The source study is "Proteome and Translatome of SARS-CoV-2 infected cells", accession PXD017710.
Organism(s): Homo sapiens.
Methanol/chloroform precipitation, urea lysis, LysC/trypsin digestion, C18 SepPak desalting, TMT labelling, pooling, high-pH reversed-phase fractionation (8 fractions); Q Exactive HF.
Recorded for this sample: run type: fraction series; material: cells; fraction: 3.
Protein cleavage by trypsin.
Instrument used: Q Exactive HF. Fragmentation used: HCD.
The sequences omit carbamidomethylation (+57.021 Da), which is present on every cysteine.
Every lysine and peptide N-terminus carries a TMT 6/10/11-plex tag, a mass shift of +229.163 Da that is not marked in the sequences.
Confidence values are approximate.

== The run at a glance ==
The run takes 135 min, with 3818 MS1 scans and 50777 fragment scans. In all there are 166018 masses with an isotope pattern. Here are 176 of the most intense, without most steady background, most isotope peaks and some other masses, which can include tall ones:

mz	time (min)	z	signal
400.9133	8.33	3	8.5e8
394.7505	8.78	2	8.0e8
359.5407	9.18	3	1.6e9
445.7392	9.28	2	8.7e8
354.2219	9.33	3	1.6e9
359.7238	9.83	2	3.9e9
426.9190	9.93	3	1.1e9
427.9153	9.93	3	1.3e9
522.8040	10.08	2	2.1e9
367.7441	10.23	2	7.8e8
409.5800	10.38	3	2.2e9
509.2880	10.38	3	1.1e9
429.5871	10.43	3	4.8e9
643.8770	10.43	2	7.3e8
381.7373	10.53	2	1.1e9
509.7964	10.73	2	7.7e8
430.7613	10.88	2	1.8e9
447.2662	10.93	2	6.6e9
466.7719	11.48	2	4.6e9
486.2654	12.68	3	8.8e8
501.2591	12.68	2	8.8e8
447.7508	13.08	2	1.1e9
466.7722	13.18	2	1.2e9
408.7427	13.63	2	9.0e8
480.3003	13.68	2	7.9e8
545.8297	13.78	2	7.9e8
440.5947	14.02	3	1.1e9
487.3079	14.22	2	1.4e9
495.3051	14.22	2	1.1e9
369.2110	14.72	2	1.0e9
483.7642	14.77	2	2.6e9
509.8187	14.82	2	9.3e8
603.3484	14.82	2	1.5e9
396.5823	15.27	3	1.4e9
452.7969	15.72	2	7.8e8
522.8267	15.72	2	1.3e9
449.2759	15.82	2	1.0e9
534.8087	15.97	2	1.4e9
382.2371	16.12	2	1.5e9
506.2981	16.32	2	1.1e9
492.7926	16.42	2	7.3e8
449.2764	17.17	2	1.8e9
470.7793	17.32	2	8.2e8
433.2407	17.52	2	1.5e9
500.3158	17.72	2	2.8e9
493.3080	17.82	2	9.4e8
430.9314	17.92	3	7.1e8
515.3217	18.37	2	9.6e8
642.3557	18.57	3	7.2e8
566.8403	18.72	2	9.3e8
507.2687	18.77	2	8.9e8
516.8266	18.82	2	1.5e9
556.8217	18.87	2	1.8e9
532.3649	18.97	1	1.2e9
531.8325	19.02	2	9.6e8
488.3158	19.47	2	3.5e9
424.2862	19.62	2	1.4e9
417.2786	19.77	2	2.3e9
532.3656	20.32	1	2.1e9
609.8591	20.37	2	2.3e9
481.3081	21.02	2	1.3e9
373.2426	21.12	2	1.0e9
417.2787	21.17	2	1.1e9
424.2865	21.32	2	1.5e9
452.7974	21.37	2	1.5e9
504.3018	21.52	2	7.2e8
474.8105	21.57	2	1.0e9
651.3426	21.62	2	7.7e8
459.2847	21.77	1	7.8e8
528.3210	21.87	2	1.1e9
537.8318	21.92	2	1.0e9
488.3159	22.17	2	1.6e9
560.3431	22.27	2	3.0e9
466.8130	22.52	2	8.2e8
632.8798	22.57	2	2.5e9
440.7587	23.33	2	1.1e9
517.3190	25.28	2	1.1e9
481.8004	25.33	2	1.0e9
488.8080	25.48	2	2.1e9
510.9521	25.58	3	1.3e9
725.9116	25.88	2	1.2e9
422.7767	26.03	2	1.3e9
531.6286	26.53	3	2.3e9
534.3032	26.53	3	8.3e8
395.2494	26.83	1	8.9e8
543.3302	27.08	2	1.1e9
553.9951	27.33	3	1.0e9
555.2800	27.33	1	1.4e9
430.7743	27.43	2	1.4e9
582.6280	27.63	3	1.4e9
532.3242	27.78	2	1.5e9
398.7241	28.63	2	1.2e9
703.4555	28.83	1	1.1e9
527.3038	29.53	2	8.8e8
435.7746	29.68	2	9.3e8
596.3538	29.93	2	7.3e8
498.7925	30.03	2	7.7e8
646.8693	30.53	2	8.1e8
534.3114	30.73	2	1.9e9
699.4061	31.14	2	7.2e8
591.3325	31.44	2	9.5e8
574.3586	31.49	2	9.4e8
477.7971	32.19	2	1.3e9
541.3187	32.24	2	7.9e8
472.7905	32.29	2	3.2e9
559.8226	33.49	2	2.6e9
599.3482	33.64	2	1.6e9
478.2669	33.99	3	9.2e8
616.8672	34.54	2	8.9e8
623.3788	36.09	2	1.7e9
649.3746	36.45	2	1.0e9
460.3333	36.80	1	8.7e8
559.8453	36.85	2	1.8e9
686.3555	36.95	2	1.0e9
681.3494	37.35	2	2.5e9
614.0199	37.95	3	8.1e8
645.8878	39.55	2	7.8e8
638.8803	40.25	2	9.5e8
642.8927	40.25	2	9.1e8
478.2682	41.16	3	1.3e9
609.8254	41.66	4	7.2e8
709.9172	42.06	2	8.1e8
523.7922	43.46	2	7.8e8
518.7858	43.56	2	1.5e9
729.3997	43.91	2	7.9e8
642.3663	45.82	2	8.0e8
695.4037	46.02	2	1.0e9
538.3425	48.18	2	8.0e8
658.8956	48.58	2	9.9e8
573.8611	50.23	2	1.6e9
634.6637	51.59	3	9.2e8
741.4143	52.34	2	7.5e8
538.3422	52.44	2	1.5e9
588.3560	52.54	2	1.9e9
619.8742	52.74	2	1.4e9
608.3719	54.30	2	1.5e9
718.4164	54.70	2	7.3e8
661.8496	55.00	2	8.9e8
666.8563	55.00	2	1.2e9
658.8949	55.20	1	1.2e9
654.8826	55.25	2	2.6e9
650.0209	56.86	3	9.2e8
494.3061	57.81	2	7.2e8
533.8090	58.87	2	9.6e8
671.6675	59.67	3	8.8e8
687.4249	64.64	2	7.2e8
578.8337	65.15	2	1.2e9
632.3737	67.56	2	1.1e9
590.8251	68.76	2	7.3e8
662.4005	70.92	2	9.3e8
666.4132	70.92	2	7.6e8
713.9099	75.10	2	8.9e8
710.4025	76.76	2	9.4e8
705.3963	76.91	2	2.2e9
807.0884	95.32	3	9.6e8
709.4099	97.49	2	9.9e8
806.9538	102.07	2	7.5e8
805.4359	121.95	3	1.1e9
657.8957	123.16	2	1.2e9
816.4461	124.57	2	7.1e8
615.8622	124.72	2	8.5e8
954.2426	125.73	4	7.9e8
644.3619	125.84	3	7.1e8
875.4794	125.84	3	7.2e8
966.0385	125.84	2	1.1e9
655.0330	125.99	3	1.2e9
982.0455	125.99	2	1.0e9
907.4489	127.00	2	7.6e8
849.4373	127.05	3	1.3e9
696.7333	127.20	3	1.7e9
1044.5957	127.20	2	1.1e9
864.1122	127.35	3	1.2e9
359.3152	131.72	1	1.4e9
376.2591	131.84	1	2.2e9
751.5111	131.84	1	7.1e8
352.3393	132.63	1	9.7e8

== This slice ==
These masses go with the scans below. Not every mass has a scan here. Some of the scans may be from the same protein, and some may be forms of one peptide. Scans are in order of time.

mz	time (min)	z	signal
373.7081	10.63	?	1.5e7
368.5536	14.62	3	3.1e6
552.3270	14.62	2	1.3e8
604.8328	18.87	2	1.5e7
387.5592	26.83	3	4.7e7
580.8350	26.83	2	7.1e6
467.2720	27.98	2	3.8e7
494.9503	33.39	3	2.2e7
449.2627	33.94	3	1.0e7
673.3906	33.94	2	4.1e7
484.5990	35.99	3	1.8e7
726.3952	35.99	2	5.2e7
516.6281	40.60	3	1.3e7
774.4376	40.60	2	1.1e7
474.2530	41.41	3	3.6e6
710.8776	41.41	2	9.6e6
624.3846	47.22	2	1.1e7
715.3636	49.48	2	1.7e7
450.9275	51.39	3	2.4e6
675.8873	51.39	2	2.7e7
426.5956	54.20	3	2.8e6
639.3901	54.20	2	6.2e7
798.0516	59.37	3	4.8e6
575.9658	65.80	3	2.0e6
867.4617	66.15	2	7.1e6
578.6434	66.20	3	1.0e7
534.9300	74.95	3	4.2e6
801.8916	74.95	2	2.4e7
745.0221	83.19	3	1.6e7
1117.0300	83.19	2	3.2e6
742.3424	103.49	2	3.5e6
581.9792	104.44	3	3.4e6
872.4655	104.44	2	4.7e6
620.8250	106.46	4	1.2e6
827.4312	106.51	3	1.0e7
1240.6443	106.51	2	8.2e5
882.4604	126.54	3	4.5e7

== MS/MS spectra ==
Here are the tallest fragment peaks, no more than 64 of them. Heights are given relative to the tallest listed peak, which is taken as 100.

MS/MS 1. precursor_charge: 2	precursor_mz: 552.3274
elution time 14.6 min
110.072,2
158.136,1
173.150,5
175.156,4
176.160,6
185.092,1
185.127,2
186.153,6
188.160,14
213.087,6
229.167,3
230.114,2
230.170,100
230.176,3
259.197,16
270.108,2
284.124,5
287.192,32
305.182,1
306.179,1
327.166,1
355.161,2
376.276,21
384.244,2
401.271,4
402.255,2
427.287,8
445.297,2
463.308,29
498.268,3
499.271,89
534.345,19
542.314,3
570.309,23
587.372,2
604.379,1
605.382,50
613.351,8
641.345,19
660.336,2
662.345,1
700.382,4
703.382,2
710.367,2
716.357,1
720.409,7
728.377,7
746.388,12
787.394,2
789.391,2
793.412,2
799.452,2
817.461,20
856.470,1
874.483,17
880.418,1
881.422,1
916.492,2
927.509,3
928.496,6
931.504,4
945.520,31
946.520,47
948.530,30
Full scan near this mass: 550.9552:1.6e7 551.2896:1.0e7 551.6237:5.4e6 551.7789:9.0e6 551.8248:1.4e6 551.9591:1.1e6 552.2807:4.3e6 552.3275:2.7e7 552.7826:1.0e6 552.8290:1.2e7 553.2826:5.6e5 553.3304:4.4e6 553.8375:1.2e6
Annotation:
- 376.276: y1 +K
- 463.308: y2 +S
- 534.345: y3 +A
- 605.382: y4 +A
- 720.409: y5 +D
- 817.461: y6 +P
- 287.192: b1 +G
- 384.244: b2 +P
- 499.271: b3 +D
- 570.309: b4 +A
- 641.345: b5 +A
- 728.377: b6 +S
- 445.297: y2-H2O
- 587.372: y4-H2O
- 703.382: y5-NH3
- 799.452: y6-H2O
- 710.367: b6-H2O
- 259.197: a1
- 542.314: a4
- 613.351: a5
- 700.382: a6
- 185.092: int PD-CO
- 213.087: int PD
- 230.114: int AAS
- 284.124: int PDA
- 355.161: int PDAA
- 230.170: cleaved tag
Top candidate: GPDAASK
Match confidence: very strong, 99%

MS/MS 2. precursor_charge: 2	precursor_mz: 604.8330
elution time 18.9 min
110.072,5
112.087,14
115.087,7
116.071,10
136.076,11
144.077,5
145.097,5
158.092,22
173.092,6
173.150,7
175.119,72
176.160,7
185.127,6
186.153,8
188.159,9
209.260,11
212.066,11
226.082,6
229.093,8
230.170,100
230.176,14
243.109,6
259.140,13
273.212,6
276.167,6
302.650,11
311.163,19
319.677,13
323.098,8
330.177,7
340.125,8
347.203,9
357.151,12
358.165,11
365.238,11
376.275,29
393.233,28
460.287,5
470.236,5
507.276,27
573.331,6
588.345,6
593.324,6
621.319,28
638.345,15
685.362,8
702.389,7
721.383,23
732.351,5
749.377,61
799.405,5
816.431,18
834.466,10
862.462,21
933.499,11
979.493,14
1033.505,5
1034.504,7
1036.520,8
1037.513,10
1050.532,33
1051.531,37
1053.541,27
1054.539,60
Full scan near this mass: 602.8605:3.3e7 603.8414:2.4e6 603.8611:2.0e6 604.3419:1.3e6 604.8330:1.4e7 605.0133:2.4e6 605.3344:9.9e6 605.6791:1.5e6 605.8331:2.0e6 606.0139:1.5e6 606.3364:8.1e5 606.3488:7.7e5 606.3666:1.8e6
Annotation:
- 175.119: y1 +R
- 276.167: y2 +T
- 347.203: y3 +A
- 460.287: y4 +L
- 588.345: y5 +Q
- 702.389: y6 +N
- 816.431: y7 +N
- 393.233: b1 +Y
- 507.276: b2 +N
- 621.319: b3 +N
- 749.377: b4 +Q
- 862.462: b5 +L
- 933.499: b6 +A
- 158.092: y1-NH3
- 259.140: y2-NH3
- 330.177: y3-NH3
- 685.362: y6-NH3
- 799.405: y7-NH3
- 732.351: b4-NH3
- 365.238: a1
- 593.324: a3
- 721.383: a4
- 834.466: a5
- 357.151: int NNQ
- 470.236: int NNQL
- 112.087: Imm-R-NH3
- 136.076: Imm-Y
- 230.170: cleaved tag
Top candidate: YNNQLATR
Match confidence: very strong, 99%

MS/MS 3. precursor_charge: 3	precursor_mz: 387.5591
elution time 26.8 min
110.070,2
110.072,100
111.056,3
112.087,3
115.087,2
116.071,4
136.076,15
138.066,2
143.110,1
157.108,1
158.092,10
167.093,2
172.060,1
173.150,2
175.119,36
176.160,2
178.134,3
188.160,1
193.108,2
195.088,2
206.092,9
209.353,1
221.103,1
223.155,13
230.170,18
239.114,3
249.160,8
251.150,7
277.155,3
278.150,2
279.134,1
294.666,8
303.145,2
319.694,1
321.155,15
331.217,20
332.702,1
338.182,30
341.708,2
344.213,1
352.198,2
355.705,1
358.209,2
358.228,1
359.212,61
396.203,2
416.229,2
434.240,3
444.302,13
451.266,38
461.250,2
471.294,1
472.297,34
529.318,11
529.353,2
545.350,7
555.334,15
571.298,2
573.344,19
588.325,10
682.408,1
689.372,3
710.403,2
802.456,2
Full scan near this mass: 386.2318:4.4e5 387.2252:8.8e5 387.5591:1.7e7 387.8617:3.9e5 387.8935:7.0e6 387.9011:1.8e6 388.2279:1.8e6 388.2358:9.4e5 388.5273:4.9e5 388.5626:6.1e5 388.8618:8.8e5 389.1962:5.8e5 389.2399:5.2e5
Annotation:
- 175.119: y1 +R
- 338.182: y2 +Y
- 451.266: y3 +I
- 588.325: y4 +H
- 294.666: y4++
- 689.372: y5 +T
- 802.456: y6 +L
- 359.212: b1 +E
- 472.297: b2 +L
- 573.344: b3 +T
- 710.403: b4 +H
- 355.705: b4++
- 157.108: y1-H2O
- 158.092: y1-NH3
- 321.155: y2-NH3
- 434.240: y3-NH3
- 571.298: y4-NH3
- 555.334: b3-H2O
- 331.217: a1
- 444.302: a2
- 545.350: a3
- 682.408: a4
- 221.103: int TH-H2O
- 223.155: int HI-CO
- 239.114: int TH
- 249.160: int IY-CO
- 251.150: int HI
- 277.155: int IY
- 352.198: int LTH
- 110.072: Imm-H
- 112.087: Imm-R-NH3
- 136.076: Imm-Y
- 230.170: cleaved tag
Top candidate: ELTHIYR
Match confidence: very strong, 99%

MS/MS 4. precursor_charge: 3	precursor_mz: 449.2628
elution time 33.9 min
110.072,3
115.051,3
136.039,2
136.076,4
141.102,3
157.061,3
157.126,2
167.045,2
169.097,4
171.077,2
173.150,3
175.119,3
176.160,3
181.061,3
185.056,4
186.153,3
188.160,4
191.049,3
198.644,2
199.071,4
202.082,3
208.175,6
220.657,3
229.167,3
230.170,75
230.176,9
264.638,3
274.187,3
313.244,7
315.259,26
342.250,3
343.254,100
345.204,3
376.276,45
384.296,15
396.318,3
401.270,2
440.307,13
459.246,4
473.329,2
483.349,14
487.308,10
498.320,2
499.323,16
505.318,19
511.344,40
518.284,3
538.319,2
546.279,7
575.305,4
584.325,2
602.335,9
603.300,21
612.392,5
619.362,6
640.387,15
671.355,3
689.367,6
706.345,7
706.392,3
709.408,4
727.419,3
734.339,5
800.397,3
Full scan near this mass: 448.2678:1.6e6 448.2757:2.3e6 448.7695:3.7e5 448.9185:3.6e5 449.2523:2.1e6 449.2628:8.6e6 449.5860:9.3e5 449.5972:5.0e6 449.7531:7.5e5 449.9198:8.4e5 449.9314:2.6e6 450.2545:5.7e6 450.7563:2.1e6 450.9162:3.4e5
Annotation:
- 376.276: y1 +K
- 505.318: y2 +E
- 619.362: y3 +N
- 706.392: y4 +S
- 343.254: b1 +L
- 440.307: b2 +P
- 511.344: b3 +A
- 640.387: b4 +E
- 727.419: b5 +S
- 487.308: y2-H2O
- 602.335: y3-NH3
- 689.367: y4-NH3
- 709.408: b5-H2O
- 315.259: a1
- 483.349: a3
- 612.392: a4
- 141.102: int PA-CO
- 169.097: int PA
- 202.082: int SN
- 230.170: cleaved tag
Top candidate: LPAESNEK
Match confidence: very strong, 99%

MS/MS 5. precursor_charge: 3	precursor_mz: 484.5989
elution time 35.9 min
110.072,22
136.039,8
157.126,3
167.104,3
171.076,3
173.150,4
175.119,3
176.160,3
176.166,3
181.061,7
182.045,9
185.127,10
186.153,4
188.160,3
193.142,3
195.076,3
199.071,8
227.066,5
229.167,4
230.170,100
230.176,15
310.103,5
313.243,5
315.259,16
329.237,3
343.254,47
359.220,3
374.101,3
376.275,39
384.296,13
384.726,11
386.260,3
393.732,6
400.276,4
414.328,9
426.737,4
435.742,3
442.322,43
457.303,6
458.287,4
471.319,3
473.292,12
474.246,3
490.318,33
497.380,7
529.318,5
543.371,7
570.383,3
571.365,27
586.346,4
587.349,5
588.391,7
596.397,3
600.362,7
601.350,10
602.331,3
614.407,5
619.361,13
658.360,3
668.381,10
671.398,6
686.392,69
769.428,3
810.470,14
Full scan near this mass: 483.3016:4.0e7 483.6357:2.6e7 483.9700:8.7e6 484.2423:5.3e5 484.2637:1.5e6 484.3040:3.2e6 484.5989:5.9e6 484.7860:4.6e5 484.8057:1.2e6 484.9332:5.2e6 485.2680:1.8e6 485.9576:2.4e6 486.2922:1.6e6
Annotation:
- 376.275: y1 +K
- 490.318: y2 +N
- 619.361: y3 +E
- 343.254: b1 +L
- 442.322: b2 +V
- 571.365: b3 +E
- 686.392: b4 +D
- 473.292: y2-NH3
- 601.350: y3-H2O
- 602.331: y3-NH3
- 668.381: b4-H2O
- 769.428: b5-CH4SO
- 315.259: a1
- 414.328: a2
- 543.371: a3
- 230.170: cleaved tag
Top candidate: LVEDM[+15.9949]ENK
Match confidence: very strong, 99%

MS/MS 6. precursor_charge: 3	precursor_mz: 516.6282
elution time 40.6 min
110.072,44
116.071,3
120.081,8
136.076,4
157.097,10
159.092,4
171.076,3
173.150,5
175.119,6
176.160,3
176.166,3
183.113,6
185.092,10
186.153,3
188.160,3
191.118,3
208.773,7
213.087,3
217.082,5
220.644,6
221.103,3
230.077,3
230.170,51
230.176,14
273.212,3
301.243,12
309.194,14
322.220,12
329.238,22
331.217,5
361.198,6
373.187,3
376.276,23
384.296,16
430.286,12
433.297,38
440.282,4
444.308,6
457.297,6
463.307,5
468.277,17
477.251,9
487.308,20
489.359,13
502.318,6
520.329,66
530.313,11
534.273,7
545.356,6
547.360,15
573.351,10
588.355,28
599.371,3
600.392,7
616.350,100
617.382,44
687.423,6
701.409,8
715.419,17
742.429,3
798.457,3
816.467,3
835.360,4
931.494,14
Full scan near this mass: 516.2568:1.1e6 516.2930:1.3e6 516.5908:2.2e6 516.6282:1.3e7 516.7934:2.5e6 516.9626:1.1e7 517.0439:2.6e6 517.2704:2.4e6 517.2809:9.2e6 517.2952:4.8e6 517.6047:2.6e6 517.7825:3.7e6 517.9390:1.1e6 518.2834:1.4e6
Annotation:
- 376.276: y1 +K
- 433.297: y2 +G
- 520.329: y3 +S
- 617.382: y4 +P
- 309.194: y4++
- 329.238: b1 +V
- 430.286: b2 +T
- 487.308: b3 +G
- 616.350: b4 +E
- 715.419: b5 +V
- 816.467: b6 +T
- 931.494: b7 +D
- 502.318: y3-H2O
- 599.371: y4-H2O
- 798.457: b6-H2O
- 301.243: a1
- 588.355: a4
- 687.423: a5
- 157.097: int PS-CO
- 185.092: int PS
- 213.087: int DP
- 217.082: int TD
- 230.170: cleaved tag
Top candidate: VTGEVTDPSGK
Match confidence: very strong, 99%

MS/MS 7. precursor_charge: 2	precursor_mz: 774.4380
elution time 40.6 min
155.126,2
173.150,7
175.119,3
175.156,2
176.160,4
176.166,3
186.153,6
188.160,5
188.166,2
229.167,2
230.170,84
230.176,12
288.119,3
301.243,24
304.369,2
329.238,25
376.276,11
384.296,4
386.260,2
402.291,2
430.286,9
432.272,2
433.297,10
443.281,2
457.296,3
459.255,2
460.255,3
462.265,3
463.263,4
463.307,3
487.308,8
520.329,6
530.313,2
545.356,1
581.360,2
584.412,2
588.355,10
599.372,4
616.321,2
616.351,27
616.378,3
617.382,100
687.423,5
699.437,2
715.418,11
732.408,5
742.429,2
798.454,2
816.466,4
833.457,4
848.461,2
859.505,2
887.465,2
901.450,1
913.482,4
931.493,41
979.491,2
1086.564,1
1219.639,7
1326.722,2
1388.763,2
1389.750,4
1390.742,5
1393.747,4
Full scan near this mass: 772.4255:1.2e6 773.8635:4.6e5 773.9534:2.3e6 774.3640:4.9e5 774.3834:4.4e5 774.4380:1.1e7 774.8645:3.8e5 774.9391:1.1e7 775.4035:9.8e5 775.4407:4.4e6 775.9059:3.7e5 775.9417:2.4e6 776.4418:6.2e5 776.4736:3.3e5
Same neutral mass as scan 6, in a different charge state and at about the same time. Recurring here: scan 6's b4, b5, b6, b7, y1, y2, y3 and y4.
Annotation:
- 376.276: y1 +K
- 433.297: y2 +G
- 520.329: y3 +S
- 617.382: y4 +P
- 732.408: y5 +D
- 833.457: y6 +T
- 1219.639: y10
- 329.238: b1 +V
- 430.286: b2 +T
- 487.308: b3 +G
- 616.351: b4 +E
- 715.418: b5 +V
- 816.466: b6 +T
- 931.493: b7 +D
- 599.372: y4-H2O
- 798.454: b6-H2O
- 913.482: b7-H2O
- 301.243: a1
- 402.291: a2
- 588.355: a4
- 687.423: a5
- 288.119: int TGE
- 230.170: cleaved tag
Top candidate: VTGEVTDPSGK
Match confidence: very strong, 99%

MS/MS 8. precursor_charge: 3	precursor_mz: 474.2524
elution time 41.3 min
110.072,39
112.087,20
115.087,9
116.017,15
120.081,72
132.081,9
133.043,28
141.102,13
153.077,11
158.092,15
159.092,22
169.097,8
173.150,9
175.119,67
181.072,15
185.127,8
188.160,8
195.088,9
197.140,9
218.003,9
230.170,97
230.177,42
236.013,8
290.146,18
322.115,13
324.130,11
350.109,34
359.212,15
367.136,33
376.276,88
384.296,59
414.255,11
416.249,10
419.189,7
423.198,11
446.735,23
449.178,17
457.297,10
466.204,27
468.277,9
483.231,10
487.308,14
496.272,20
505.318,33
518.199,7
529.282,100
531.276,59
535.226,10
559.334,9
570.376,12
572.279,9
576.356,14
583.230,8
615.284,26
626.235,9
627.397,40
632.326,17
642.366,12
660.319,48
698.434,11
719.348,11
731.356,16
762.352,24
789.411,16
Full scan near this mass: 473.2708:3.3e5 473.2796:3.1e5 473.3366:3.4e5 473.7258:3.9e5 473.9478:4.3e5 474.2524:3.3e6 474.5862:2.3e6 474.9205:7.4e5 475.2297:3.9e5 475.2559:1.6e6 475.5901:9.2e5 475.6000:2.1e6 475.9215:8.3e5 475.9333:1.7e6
Annotation:
- 376.276: y1 +K
- 505.318: y2 +E
- 576.356: y3 +A
- 416.249: b1 +W
- 531.276: b2 +D
- 660.319: b3 +E
- 731.356: b4 +A
- 487.308: y2-H2O
- 559.334: y3-NH3
- 632.326: a3
- 159.092: Imm-W
- 230.170: cleaved tag
Top candidate: WDEANAEK
Match confidence: strong, 95%

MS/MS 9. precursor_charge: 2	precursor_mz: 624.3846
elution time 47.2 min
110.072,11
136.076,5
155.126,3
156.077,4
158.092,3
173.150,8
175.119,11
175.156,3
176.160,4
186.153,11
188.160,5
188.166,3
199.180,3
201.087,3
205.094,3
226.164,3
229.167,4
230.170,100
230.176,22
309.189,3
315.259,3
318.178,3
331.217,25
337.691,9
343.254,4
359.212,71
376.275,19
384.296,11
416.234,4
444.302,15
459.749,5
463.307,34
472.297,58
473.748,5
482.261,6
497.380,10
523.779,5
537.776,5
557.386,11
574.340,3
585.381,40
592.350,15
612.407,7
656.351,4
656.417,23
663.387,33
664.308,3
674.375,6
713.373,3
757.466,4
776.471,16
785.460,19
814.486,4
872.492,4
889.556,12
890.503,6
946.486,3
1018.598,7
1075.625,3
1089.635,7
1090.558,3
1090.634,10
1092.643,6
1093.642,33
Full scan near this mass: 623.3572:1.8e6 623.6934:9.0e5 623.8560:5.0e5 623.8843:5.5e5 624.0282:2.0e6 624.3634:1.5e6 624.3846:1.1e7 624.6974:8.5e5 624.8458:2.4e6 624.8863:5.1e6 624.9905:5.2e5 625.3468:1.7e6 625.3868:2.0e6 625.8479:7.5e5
Annotation:
- 376.275: y1 +K
- 463.307: y2 +S
- 592.350: y3 +E
- 663.387: y4 +A
- 776.471: y5 +I
- 889.556: y6 +L
- 359.212: b1 +E
- 472.297: b2 +L
- 585.381: b3 +I
- 656.417: b4 +A
- 785.460: b5 +E
- 872.492: b6 +S
- 574.340: y3-H2O
- 331.217: a1
- 444.302: a2
- 557.386: a3
- 757.466: a5
- 201.087: int AE
- 230.170: cleaved tag
Top candidate: ELIAESK
Match confidence: very strong, 99%

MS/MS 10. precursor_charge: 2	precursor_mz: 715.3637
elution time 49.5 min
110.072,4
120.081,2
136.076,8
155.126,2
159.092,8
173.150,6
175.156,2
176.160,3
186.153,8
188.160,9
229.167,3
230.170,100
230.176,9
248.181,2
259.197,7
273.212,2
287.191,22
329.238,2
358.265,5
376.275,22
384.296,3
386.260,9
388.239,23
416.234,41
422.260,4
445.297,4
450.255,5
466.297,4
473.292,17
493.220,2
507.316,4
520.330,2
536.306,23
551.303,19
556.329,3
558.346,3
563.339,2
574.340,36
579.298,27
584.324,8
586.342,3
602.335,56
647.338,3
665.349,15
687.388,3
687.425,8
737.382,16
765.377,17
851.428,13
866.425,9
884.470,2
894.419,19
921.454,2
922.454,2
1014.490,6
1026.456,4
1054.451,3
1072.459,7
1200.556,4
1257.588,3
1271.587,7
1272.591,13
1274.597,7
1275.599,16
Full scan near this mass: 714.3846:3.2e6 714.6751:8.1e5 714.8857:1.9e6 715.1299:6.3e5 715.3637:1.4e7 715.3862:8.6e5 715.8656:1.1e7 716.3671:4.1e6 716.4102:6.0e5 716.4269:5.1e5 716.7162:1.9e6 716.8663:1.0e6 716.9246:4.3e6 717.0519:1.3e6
Annotation:
- 376.275: y1 +K
- 536.306: y2 +C
- 665.349: y3 +E
- 851.428: y4 +W
- 1014.490: y5 +Y
- 287.191: b1 +G
- 416.234: b2 +E
- 579.298: b3 +Y
- 765.377: b4 +W
- 894.419: b5 +E
- 1054.451: b6 +C
- 358.265: y1-H2O
- 647.338: y3-H2O
- 259.197: a1
- 388.239: a2
- 551.303: a3
- 737.382: a4
- 866.425: a5
- 1026.456: a6
- 136.076: Imm-Y
- 159.092: Imm-W
- 230.170: cleaved tag
Top candidate: GEYWECK
Match confidence: very strong, 99%

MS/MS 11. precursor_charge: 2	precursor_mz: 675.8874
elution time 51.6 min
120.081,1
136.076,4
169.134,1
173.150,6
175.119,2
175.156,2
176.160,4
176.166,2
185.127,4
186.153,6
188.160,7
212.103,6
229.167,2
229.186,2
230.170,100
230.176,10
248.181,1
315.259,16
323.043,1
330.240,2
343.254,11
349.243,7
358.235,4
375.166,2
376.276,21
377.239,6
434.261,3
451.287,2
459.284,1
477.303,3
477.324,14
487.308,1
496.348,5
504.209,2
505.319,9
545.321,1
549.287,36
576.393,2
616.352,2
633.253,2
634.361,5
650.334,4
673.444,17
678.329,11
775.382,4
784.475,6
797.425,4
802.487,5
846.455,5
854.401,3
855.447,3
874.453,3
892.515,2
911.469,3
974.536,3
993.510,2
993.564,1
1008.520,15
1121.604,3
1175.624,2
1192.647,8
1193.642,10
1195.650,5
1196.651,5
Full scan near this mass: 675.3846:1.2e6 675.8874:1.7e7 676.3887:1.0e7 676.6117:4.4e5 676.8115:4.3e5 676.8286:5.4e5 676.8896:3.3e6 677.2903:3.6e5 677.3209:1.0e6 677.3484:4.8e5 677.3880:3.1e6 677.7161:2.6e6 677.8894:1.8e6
Annotation:
- 376.276: y1 +K
- 477.324: y2 +T
- 576.393: y3 +V
- 673.444: y4 +P
- 802.487: y5 +E
- 974.536: y7 +GD
- 377.239: b1 +F
- 434.261: b2 +G
- 549.287: b3 +D
- 678.329: b4 +E
- 775.382: b5 +P
- 874.453: b6 +V
- 784.475: y5-H2O
- 349.243: a1
- 650.334: a4
- 846.455: a6
- 120.081: Imm-F
- 230.170: cleaved tag
Top candidate: FGDEPVTK
Match confidence: very strong, 99%

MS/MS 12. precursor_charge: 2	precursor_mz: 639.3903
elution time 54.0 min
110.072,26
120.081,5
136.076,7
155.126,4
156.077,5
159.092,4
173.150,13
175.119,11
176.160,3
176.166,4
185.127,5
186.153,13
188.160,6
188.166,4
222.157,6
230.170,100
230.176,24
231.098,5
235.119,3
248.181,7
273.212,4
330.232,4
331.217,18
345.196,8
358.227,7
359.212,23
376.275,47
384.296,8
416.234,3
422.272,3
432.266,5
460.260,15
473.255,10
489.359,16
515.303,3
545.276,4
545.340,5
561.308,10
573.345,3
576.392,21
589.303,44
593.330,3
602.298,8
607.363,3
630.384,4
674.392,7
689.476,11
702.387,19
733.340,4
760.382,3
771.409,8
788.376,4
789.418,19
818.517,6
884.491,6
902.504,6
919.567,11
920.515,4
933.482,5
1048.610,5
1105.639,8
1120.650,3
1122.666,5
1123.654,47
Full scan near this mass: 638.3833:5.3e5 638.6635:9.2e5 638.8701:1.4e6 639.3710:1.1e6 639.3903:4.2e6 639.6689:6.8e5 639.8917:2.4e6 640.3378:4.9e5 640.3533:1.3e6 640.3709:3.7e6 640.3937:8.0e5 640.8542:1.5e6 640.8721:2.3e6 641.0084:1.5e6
Annotation:
- 376.275: y1 +K
- 489.359: y2 +L
- 576.392: y3 +S
- 689.476: y4 +I
- 818.517: y5 +E
- 919.567: y6 +T
- 359.212: b1 +E
- 460.260: b2 +T
- 589.303: b3 +E
- 702.387: b4 +I
- 789.418: b5 +S
- 902.504: b6 +L
- 771.409: b5-H2O
- 884.491: b6-H2O
- 331.217: a1
- 432.266: a2
- 561.308: a3
- 674.392: a4
- 630.384: precursor-H2O++
- 231.098: int TE
- 230.170: cleaved tag
Top candidate: ETEISLK
Match confidence: strong, 95%

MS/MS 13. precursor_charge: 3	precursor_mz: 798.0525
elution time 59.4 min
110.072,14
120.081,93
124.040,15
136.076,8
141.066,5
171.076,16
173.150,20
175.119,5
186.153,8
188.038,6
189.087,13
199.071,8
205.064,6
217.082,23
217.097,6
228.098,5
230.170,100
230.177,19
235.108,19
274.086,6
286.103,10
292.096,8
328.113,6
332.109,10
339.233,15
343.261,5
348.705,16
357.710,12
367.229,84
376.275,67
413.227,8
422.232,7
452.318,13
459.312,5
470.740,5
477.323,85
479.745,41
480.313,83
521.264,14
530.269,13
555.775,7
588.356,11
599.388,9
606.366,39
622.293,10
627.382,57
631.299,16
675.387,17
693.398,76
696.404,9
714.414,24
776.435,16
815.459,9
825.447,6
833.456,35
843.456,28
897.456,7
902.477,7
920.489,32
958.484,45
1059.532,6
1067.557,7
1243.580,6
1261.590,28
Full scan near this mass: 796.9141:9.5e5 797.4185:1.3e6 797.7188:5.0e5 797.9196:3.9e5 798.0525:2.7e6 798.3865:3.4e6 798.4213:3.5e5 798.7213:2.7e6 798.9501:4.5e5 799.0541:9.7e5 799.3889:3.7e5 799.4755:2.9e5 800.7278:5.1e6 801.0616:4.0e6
Annotation:
- 376.275: y1 +K
- 477.323: y2 +T
- 606.366: y3 +E
- 693.398: y4 +S
- 897.456: y6 +GM[+15.9949]
- 367.229: b1 +H
- 480.313: b2 +I
- 627.382: b3 +F
- 714.414: b4 +S
- 357.710: b4++
- 843.456: b5 +E
- 422.232: b5++
- 958.484: b6 +D
- 479.745: b6++
- 1059.532: b7 +T
- 530.269: b7++
- 1261.590: b9 +SD
- 631.299: b9++
- 459.312: y2-H2O
- 588.356: y3-H2O
- 675.387: y4-H2O
- 776.435: y5-CH4SO
- 833.456: y6-CH4SO
- 920.489: y7-CH4SO
- 1067.557: y8-CH4SO
- 696.404: b4-H2O
- 348.705: b4-H2O++
- 825.447: b5-H2O
- 413.227: b5-H2O++
- 470.740: b6-H2O++
- 521.264: b7-H2O++
- 1243.580: b9-H2O
- 622.293: b9-H2O++
- 339.233: a1
- 452.318: a2
- 599.388: a3
- 815.459: a5
- 171.076: int TS-H2O
- 189.087: int TS
- 199.071: int SE-H2O
- 205.064: int GM[+15.9949]
- 217.082: int SE
- 217.097: int FS-H2O
- 235.108: int FS
- 274.086: int SGM[+15.9949]-H2O
- 292.096: int SGM[+15.9949]
- 332.109: int SED
- 110.072: Imm-H
- 120.081: Imm-F
- 230.170: cleaved tag
Top candidate: HIFSEDTSDFSGM[+15.9949]SETK
Match confidence: very strong, 99%

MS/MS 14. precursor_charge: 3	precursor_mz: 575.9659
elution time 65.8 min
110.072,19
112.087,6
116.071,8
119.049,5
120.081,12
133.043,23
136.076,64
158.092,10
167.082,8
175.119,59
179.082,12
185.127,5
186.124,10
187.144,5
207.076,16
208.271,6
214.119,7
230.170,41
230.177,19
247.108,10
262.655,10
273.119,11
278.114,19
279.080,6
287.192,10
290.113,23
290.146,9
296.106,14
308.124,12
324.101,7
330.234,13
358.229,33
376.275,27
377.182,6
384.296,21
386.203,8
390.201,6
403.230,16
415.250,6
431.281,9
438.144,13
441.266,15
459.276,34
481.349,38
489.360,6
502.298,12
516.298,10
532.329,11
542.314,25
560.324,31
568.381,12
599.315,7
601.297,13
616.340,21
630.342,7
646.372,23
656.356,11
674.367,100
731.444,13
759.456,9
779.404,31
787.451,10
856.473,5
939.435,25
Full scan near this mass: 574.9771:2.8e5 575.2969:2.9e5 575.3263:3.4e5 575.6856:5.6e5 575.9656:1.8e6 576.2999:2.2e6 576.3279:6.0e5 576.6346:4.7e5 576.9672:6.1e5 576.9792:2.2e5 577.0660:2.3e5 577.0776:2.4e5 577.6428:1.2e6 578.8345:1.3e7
Annotation:
- 175.119: y1 +R
- 290.146: y2 +D
- 403.230: y3 +L
- 502.298: y4 +V
- 616.340: y5 +N
- 779.404: y6 +Y
- 939.435: y7 +C
- 287.192: b1 +G
- 358.229: b2 +A
- 459.276: b3 +T
- 560.324: b4 +T
- 674.367: b5 +N
- 787.451: b6 +I
- 158.092: y1-NH3
- 273.119: y2-NH3
- 386.203: y3-NH3
- 599.315: y5-NH3
- 441.266: b3-H2O
- 542.314: b4-H2O
- 656.356: b5-H2O
- 330.234: a2
- 431.281: a3
- 532.329: a4
- 646.372: a5
- 759.456: a6
- 186.124: int NV-CO
- 214.119: int NV
- 278.114: int YN
- 296.106: int CY-CO
- 324.101: int CY
- 377.182: int YNV
- 438.144: int CYN
- 112.087: Imm-R-NH3
- 133.043: Imm-C(cam)
- 136.076: Imm-Y
- 230.170: cleaved tag
Top candidate: GATTNICYNVLDR
Match confidence: very strong, 99%

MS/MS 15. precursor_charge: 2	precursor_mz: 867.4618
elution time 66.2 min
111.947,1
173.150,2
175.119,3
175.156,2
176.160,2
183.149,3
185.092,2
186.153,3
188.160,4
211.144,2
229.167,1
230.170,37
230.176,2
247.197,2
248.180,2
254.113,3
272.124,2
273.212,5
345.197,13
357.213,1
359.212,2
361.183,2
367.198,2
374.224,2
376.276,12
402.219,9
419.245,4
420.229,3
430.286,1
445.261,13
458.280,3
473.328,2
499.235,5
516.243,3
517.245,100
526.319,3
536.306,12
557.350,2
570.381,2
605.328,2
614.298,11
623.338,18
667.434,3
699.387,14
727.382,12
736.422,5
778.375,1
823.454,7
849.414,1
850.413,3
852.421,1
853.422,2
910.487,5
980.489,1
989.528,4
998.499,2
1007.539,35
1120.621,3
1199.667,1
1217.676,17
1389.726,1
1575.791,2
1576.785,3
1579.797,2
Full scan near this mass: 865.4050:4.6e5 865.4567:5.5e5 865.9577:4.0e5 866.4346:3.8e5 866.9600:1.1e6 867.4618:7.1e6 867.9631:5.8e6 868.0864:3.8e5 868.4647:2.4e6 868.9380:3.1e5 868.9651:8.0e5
Annotation:
- 376.276: y1 +K
- 536.306: y2 +C
- 623.338: y3 +S
- 736.422: y4 +L
- 823.454: y5 +S
- 910.487: y6 +S
- 1007.539: y7 +P
- 1120.621: y8 +L
- 1217.676: y9 +P
- 1389.726: y11 +GD
- 345.197: b1 +D
- 402.219: b2 +G
- 517.245: b3 +D
- 614.298: b4 +P
- 727.382: b5 +L
- 998.499: b8 +PSS
- 605.328: y3-H2O
- 989.528: y7-H2O
- 1199.667: y9-H2O
- 499.235: b3-H2O
- 980.489: b8-H2O
- 374.224: a2
- 699.387: a5
- 183.149: int PL-CO
- 185.092: int PS
- 211.144: int PL
- 254.113: int PSS-H2O
- 272.124: int PSS
- 230.170: cleaved tag
Top candidate: DGDPLPSSLSCK
Match confidence: very strong, 99%

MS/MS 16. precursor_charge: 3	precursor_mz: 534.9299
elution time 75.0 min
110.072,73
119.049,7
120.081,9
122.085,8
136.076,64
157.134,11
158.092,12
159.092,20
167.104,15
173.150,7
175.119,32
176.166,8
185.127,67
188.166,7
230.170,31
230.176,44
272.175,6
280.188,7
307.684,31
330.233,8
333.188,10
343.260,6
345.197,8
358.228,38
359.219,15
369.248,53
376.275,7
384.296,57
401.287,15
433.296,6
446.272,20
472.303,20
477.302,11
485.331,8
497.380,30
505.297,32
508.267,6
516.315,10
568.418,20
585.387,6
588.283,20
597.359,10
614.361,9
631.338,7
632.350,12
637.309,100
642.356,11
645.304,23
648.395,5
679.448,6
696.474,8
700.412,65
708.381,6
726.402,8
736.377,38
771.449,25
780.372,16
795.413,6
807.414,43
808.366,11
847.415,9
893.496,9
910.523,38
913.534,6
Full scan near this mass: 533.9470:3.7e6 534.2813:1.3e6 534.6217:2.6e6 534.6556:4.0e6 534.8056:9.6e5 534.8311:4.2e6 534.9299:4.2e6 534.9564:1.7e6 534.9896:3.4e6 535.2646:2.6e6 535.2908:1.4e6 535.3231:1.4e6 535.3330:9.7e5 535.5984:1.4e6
Annotation:
- 175.119: y1 +R
- 333.188: y3 +TG
- 446.272: y4 +I
- 632.350: y5 +W
- 795.413: y6 +Y
- 345.197: b1 +D
- 588.283: b3 +QD
- 645.304: b4 +G
- 808.366: b5 +Y
- 158.092: y1-NH3
- 780.372: a5
- 136.076: Imm-Y
- 159.092: Imm-W
- 230.170: cleaved tag
Top candidate: DQDGYYWITGR
Match confidence: very strong, 99%

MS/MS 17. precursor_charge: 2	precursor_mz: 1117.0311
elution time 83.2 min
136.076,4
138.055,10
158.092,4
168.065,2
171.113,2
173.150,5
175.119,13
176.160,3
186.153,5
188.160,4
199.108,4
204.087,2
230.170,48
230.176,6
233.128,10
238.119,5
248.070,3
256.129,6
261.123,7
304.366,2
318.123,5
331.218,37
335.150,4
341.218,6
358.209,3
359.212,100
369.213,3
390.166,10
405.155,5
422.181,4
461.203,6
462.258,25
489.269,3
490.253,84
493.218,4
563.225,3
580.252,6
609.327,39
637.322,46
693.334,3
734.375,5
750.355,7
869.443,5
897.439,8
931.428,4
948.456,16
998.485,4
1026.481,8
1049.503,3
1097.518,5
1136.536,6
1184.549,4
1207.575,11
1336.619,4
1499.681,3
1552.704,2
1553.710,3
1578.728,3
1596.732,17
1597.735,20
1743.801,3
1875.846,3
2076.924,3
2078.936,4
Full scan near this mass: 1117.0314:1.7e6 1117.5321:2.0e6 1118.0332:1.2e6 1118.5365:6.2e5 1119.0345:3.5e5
Annotation:
- 175.119: y1 +R
- 335.150: y2 +C
- 422.181: y3 +S
- 493.218: y4 +A
- 580.252: y5 +S
- 693.334: y6 +I
- 750.355: y7 +G
- 948.456: y9 +PT
- 1049.503: y10 +T
- 1136.536: y11 +S
- 1207.575: y12 +A
- 1336.619: y13 +E
- 1499.681: y14 +Y
- 1596.732: y15 +P
- 1743.801: y16 +F
- 359.212: b1 +E
- 490.253: b2 +M
- 637.322: b3 +F
- 734.375: b4 +P
- 897.439: b5 +Y
- 1026.481: b6 +E
- 1097.518: b7 +A
- 1184.549: b8 +S
- 158.092: y1-NH3
- 318.123: y2-NH3
- 405.155: y3-NH3
- 563.225: y5-NH3
- 931.428: y9-NH3
- 1578.728: y15-H2O
- 331.218: a1
- 462.258: a2
- 609.327: a3
- 869.443: a5
- 998.485: a6
- 171.113: int GI
- 199.108: int TP
- 233.128: int PY-CO
- 238.119: int PTG-H2O
- 248.070: int SC
- 256.129: int PTG
- 261.123: int PY
- 369.213: int PTGI
- 390.166: int PYE
- 461.203: int PYEA
- 136.076: Imm-Y
- 230.170: cleaved tag
- 1597.735: y15 iso1
Top candidate: EMFPYEASTPTGISASCR
Match confidence: very strong, 99%

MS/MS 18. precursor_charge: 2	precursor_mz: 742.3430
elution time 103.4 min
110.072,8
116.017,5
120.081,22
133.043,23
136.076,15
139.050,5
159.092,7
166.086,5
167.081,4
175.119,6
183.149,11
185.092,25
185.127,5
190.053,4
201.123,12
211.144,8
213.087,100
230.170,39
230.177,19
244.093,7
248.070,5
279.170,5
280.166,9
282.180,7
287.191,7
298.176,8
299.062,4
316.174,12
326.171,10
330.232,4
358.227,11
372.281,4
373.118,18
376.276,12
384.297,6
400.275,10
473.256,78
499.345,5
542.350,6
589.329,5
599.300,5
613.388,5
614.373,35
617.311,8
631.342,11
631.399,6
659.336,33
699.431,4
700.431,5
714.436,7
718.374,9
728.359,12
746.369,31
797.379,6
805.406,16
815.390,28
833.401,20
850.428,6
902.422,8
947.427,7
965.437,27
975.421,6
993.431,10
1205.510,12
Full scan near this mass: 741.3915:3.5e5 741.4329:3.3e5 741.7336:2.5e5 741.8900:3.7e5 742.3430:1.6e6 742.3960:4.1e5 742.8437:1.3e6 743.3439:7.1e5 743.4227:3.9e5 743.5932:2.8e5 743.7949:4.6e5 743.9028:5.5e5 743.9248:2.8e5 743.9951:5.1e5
Annotation:
- 166.086: y1 +F
- 279.170: y2 +I
- 358.227: b1 +Q
- 473.256: b2 +D
- 659.336: b3 +W
- 746.369: b4 +S
- 833.401: b5 +S
- 993.431: b6 +C
- 1205.510: b8 +PD
- 728.359: b4-H2O
- 815.390: b5-H2O
- 975.421: b6-H2O
- 330.232: a1
- 631.342: a3
- 718.374: a4
- 805.406: a5
- 965.437: a6
- 326.171: int PDI
- 373.118: int CPD
- 120.081: Imm-F
- 133.043: Imm-C(cam)
- 159.092: Imm-W
- 230.170: cleaved tag
Top candidate: QDWSSCPDIF
Match confidence: very strong, 99%

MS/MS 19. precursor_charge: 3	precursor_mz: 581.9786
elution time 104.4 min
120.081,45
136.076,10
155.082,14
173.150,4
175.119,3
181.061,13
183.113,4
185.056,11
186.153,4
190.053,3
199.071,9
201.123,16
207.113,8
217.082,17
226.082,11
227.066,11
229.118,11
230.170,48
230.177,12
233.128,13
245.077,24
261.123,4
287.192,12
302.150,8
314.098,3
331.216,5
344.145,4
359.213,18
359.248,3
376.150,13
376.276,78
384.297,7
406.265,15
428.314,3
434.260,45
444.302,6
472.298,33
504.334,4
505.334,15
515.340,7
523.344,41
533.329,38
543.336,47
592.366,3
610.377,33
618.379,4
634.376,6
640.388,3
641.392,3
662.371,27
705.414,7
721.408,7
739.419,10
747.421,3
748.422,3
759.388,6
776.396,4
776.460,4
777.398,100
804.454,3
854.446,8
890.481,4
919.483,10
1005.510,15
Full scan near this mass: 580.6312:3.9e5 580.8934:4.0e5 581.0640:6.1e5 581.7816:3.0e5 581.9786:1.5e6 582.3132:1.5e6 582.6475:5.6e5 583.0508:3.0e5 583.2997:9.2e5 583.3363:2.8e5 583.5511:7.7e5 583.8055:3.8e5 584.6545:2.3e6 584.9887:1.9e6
Annotation:
- 376.276: y1 +K
- 523.344: y2 +F
- 610.377: y3 +S
- 739.419: y4 +E
- 854.446: y5 +D
- 287.192: b1 +G
- 434.260: b2 +F
- 533.329: b3 +V
- 662.371: b4 +E
- 777.398: b5 +D
- 890.481: b6 +L
- 1005.510: b7 +D
- 359.248: y1-NH3
- 592.366: y3-H2O
- 721.408: y4-H2O
- 759.388: b5-H2O
- 406.265: a2
- 505.334: a3
- 634.376: a4
- 199.071: int ES-H2O
- 201.123: int VE-CO
- 217.082: int ES
- 227.066: int ED-H2O
- 229.118: int VE
- 245.077: int ED
- 344.145: int VED
- 120.081: Imm-F
- 230.170: cleaved tag
Top candidate: GFVEDLDESFK
Match confidence: very strong, 99%

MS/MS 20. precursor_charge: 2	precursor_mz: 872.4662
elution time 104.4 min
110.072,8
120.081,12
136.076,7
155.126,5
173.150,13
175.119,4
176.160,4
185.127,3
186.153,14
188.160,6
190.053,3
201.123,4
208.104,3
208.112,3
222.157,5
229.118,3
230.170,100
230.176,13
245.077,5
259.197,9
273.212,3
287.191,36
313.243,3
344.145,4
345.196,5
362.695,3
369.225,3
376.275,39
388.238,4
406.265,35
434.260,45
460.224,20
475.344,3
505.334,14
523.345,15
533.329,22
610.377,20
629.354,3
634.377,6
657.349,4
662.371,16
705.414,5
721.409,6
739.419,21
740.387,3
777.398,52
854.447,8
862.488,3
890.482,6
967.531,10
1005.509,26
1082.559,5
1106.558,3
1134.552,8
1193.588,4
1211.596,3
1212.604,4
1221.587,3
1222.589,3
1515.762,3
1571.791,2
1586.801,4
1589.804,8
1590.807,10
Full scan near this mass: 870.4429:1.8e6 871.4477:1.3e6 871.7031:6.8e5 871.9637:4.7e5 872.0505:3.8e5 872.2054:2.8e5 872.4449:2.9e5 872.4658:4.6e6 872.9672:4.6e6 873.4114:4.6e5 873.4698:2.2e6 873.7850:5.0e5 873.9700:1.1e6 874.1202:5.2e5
The same neutral mass as scan 19, in a different charge state and at about the same time. Shared peaks include scan 19's b5, b6, b7, y1, y2, y3, y4 and y5.
Annotation:
- 376.275: y1 +K
- 523.345: y2 +F
- 610.377: y3 +S
- 739.419: y4 +E
- 854.447: y5 +D
- 967.531: y6 +L
- 1082.559: y7 +D
- 1211.596: y8 +E
- 287.191: b1 +G
- 434.260: b2 +F
- 533.329: b3 +V
- 662.371: b4 +E
- 777.398: b5 +D
- 890.482: b6 +L
- 1005.509: b7 +D
- 1134.552: b8 +E
- 1221.587: b9 +S
- 721.409: y4-H2O
- 1193.588: y8-H2O
- 259.197: a1
- 406.265: a2
- 505.334: a3
- 634.377: a4
- 862.488: a6
- 1106.558: a8
- 201.123: int VE-CO
- 229.118: int VE
- 245.077: int ED
- 344.145: int VED
- 120.081: Imm-F
- 230.170: cleaved tag
- 1212.604: y8 iso1
- 1222.589: b9 iso1
Top candidate: GFVEDLDESFK
Match confidence: very strong, 99%

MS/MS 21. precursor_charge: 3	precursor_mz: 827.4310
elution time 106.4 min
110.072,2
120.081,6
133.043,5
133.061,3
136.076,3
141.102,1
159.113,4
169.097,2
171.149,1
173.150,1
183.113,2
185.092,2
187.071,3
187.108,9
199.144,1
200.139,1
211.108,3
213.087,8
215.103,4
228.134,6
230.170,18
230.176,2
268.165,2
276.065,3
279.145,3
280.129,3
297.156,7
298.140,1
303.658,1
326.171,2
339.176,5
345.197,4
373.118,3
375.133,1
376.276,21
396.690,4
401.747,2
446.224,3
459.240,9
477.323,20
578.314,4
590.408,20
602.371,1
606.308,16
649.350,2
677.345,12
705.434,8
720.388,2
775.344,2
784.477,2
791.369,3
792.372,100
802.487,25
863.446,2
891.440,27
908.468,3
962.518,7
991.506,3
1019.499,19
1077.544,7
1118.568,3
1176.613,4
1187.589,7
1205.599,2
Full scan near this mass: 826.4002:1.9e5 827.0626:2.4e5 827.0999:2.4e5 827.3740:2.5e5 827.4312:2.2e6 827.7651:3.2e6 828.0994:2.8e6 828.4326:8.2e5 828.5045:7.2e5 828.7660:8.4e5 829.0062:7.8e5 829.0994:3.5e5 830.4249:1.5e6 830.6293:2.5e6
Annotation:
- 376.276: y1 +K
- 477.323: y2 +T
- 590.408: y3 +L
- 705.434: y4 +D
- 802.487: y5 +P
- 401.747: y5++
- 962.518: y6 +C
- 1077.544: y7 +D
- 1176.613: y8 +V
- 345.197: b1 +D
- 459.240: b2 +N
- 606.308: b3 +F
- 677.345: b4 +A
- 792.372: b5 +D
- 891.440: b6 +V
- 1019.499: b7 +Q
- 1118.568: b8 +V
- 1205.599: b9 +S
- 784.477: y5-H2O
- 775.344: b5-NH3
- 1187.589: b9-H2O
- 578.314: a3
- 649.350: a4
- 863.446: a6
- 991.506: a7
- 159.113: int VS-CO
- 169.097: int VS-H2O
- 171.149: int VV-CO
- 185.092: int PD-CO
- 187.071: int AD
- 187.108: int VS
- 199.144: int VV
- 200.139: int VQ-CO
- 213.087: int PD
- 215.103: int DV
- 228.134: int VQ
- 276.065: int DC
- 326.171: int PDL
- 373.118: int DCP
- 375.133: int VDC
- 120.081: Imm-F
- 133.043: Imm-C(cam)
- 230.170: cleaved tag
Top candidate: DNFADVQVSVVDCPDLTK
Match confidence: very strong, 99%

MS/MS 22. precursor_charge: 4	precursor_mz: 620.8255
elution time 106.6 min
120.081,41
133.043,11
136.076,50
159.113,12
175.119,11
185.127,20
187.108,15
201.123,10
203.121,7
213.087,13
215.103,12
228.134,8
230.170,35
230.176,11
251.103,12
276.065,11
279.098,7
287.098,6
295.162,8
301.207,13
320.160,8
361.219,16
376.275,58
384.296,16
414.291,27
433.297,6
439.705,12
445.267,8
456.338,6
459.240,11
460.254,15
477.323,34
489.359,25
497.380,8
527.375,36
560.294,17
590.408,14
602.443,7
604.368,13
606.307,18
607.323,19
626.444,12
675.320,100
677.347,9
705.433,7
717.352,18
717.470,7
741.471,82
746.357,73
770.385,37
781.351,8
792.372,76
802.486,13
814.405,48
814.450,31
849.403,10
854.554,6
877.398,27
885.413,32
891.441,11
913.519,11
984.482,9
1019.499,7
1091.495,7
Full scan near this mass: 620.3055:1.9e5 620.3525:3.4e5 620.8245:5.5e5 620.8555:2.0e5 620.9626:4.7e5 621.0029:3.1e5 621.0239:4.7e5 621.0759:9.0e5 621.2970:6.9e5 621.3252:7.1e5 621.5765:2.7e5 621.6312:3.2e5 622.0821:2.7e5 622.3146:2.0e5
Same neutral mass as scan 21, in a different charge state and at about the same time. Shared peaks include scan 21's b5, b6, b7, y1, y2, y3, y4 and y5.
Annotation:
- 376.275: y1 +K
- 477.323: y2 +T
- 590.408: y3 +L
- 705.433: y4 +D
- 802.486: y5 +P
- 459.240: b2 +DN
- 606.307: b3 +F
- 677.347: b4 +A
- 792.372: b5 +D
- 891.441: b6 +V
- 1019.499: b7 +Q
- 120.081: Imm-F
- 133.043: Imm-C(cam)
- 230.170: cleaved tag
Top candidate: DNFADVQVSVVDCPDLTK
Match confidence: very strong, 99%

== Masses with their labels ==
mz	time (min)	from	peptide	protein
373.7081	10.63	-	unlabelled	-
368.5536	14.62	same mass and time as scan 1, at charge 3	GPDAASK	PSMC1
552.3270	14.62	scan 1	GPDAASK	PSMC1
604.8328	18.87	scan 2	YNNQLATR	ITGAV
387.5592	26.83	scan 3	ELTHIYR	OSBP
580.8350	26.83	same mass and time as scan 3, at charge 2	ELTHIYR	OSBP
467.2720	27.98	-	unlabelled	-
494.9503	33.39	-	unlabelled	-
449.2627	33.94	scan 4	LPAESNEK	OSBP
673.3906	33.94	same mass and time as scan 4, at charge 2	LPAESNEK	OSBP
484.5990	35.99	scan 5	LVEDM[+15.9949]ENK	CAPZB
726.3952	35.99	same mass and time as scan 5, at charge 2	LVEDM[+15.9949]ENK	CAPZB
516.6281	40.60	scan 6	VTGEVTDPSGK	OSBP
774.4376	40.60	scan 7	VTGEVTDPSGK	OSBP
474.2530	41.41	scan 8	WDEANAEK	OSBP
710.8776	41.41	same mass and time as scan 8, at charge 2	WDEANAEK	OSBP
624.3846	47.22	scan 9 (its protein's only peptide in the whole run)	ELIAESK	GPKOW (rests on one peptide)
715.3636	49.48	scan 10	GEYWECK	OSBP
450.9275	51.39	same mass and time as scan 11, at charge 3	FGDEPVTK	ACSS2
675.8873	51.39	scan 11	FGDEPVTK	ACSS2
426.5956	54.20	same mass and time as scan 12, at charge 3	ETEISLK	PSIP1 (or a close relative)
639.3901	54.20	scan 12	ETEISLK	PSIP1 (or a close relative)
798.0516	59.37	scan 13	HIFSEDTSDFSGM[+15.9949]SETK	SERPINB5
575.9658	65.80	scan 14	GATTNICYNVLDR	ACSS2
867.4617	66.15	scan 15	DGDPLPSSLSCK	MVD
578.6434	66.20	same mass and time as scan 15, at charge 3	DGDPLPSSLSCK	MVD
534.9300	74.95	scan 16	DQDGYYWITGR	ACSS2
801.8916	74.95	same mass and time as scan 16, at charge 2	DQDGYYWITGR	ACSS2
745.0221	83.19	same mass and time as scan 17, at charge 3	EMFPYEASTPTGISASCR	TMPO
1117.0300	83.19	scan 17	EMFPYEASTPTGISASCR	TMPO
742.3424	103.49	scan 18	QDWSSCPDIF	OSBP
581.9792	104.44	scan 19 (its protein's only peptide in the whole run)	GFVEDLDESFK	TMX3 (rests on one peptide)
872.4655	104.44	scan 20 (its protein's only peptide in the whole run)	GFVEDLDESFK	TMX3 (rests on one peptide)
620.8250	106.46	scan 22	DNFADVQVSVVDCPDLTK	C11orf54
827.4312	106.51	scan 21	DNFADVQVSVVDCPDLTK	C11orf54
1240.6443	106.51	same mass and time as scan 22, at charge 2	DNFADVQVSVVDCPDLTK	C11orf54
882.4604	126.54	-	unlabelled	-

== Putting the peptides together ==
- Scans 3, 4, 6, 7, 8, 10 and 18: 6 peptides of Oxysterol-binding protein 1 (OSBP, P22059). These scans cover residues 247-254, 627-637, 729-736, 782-795 and 798-807 of its 807 residues.
- Scans 11, 14 and 16: 3 peptides of Acetyl-coenzyme A synthetase, cytoplasmic (ACSS2, Q9NR19). These scans cover residues 98-110, 419-426 and 557-567 of its 701 residues.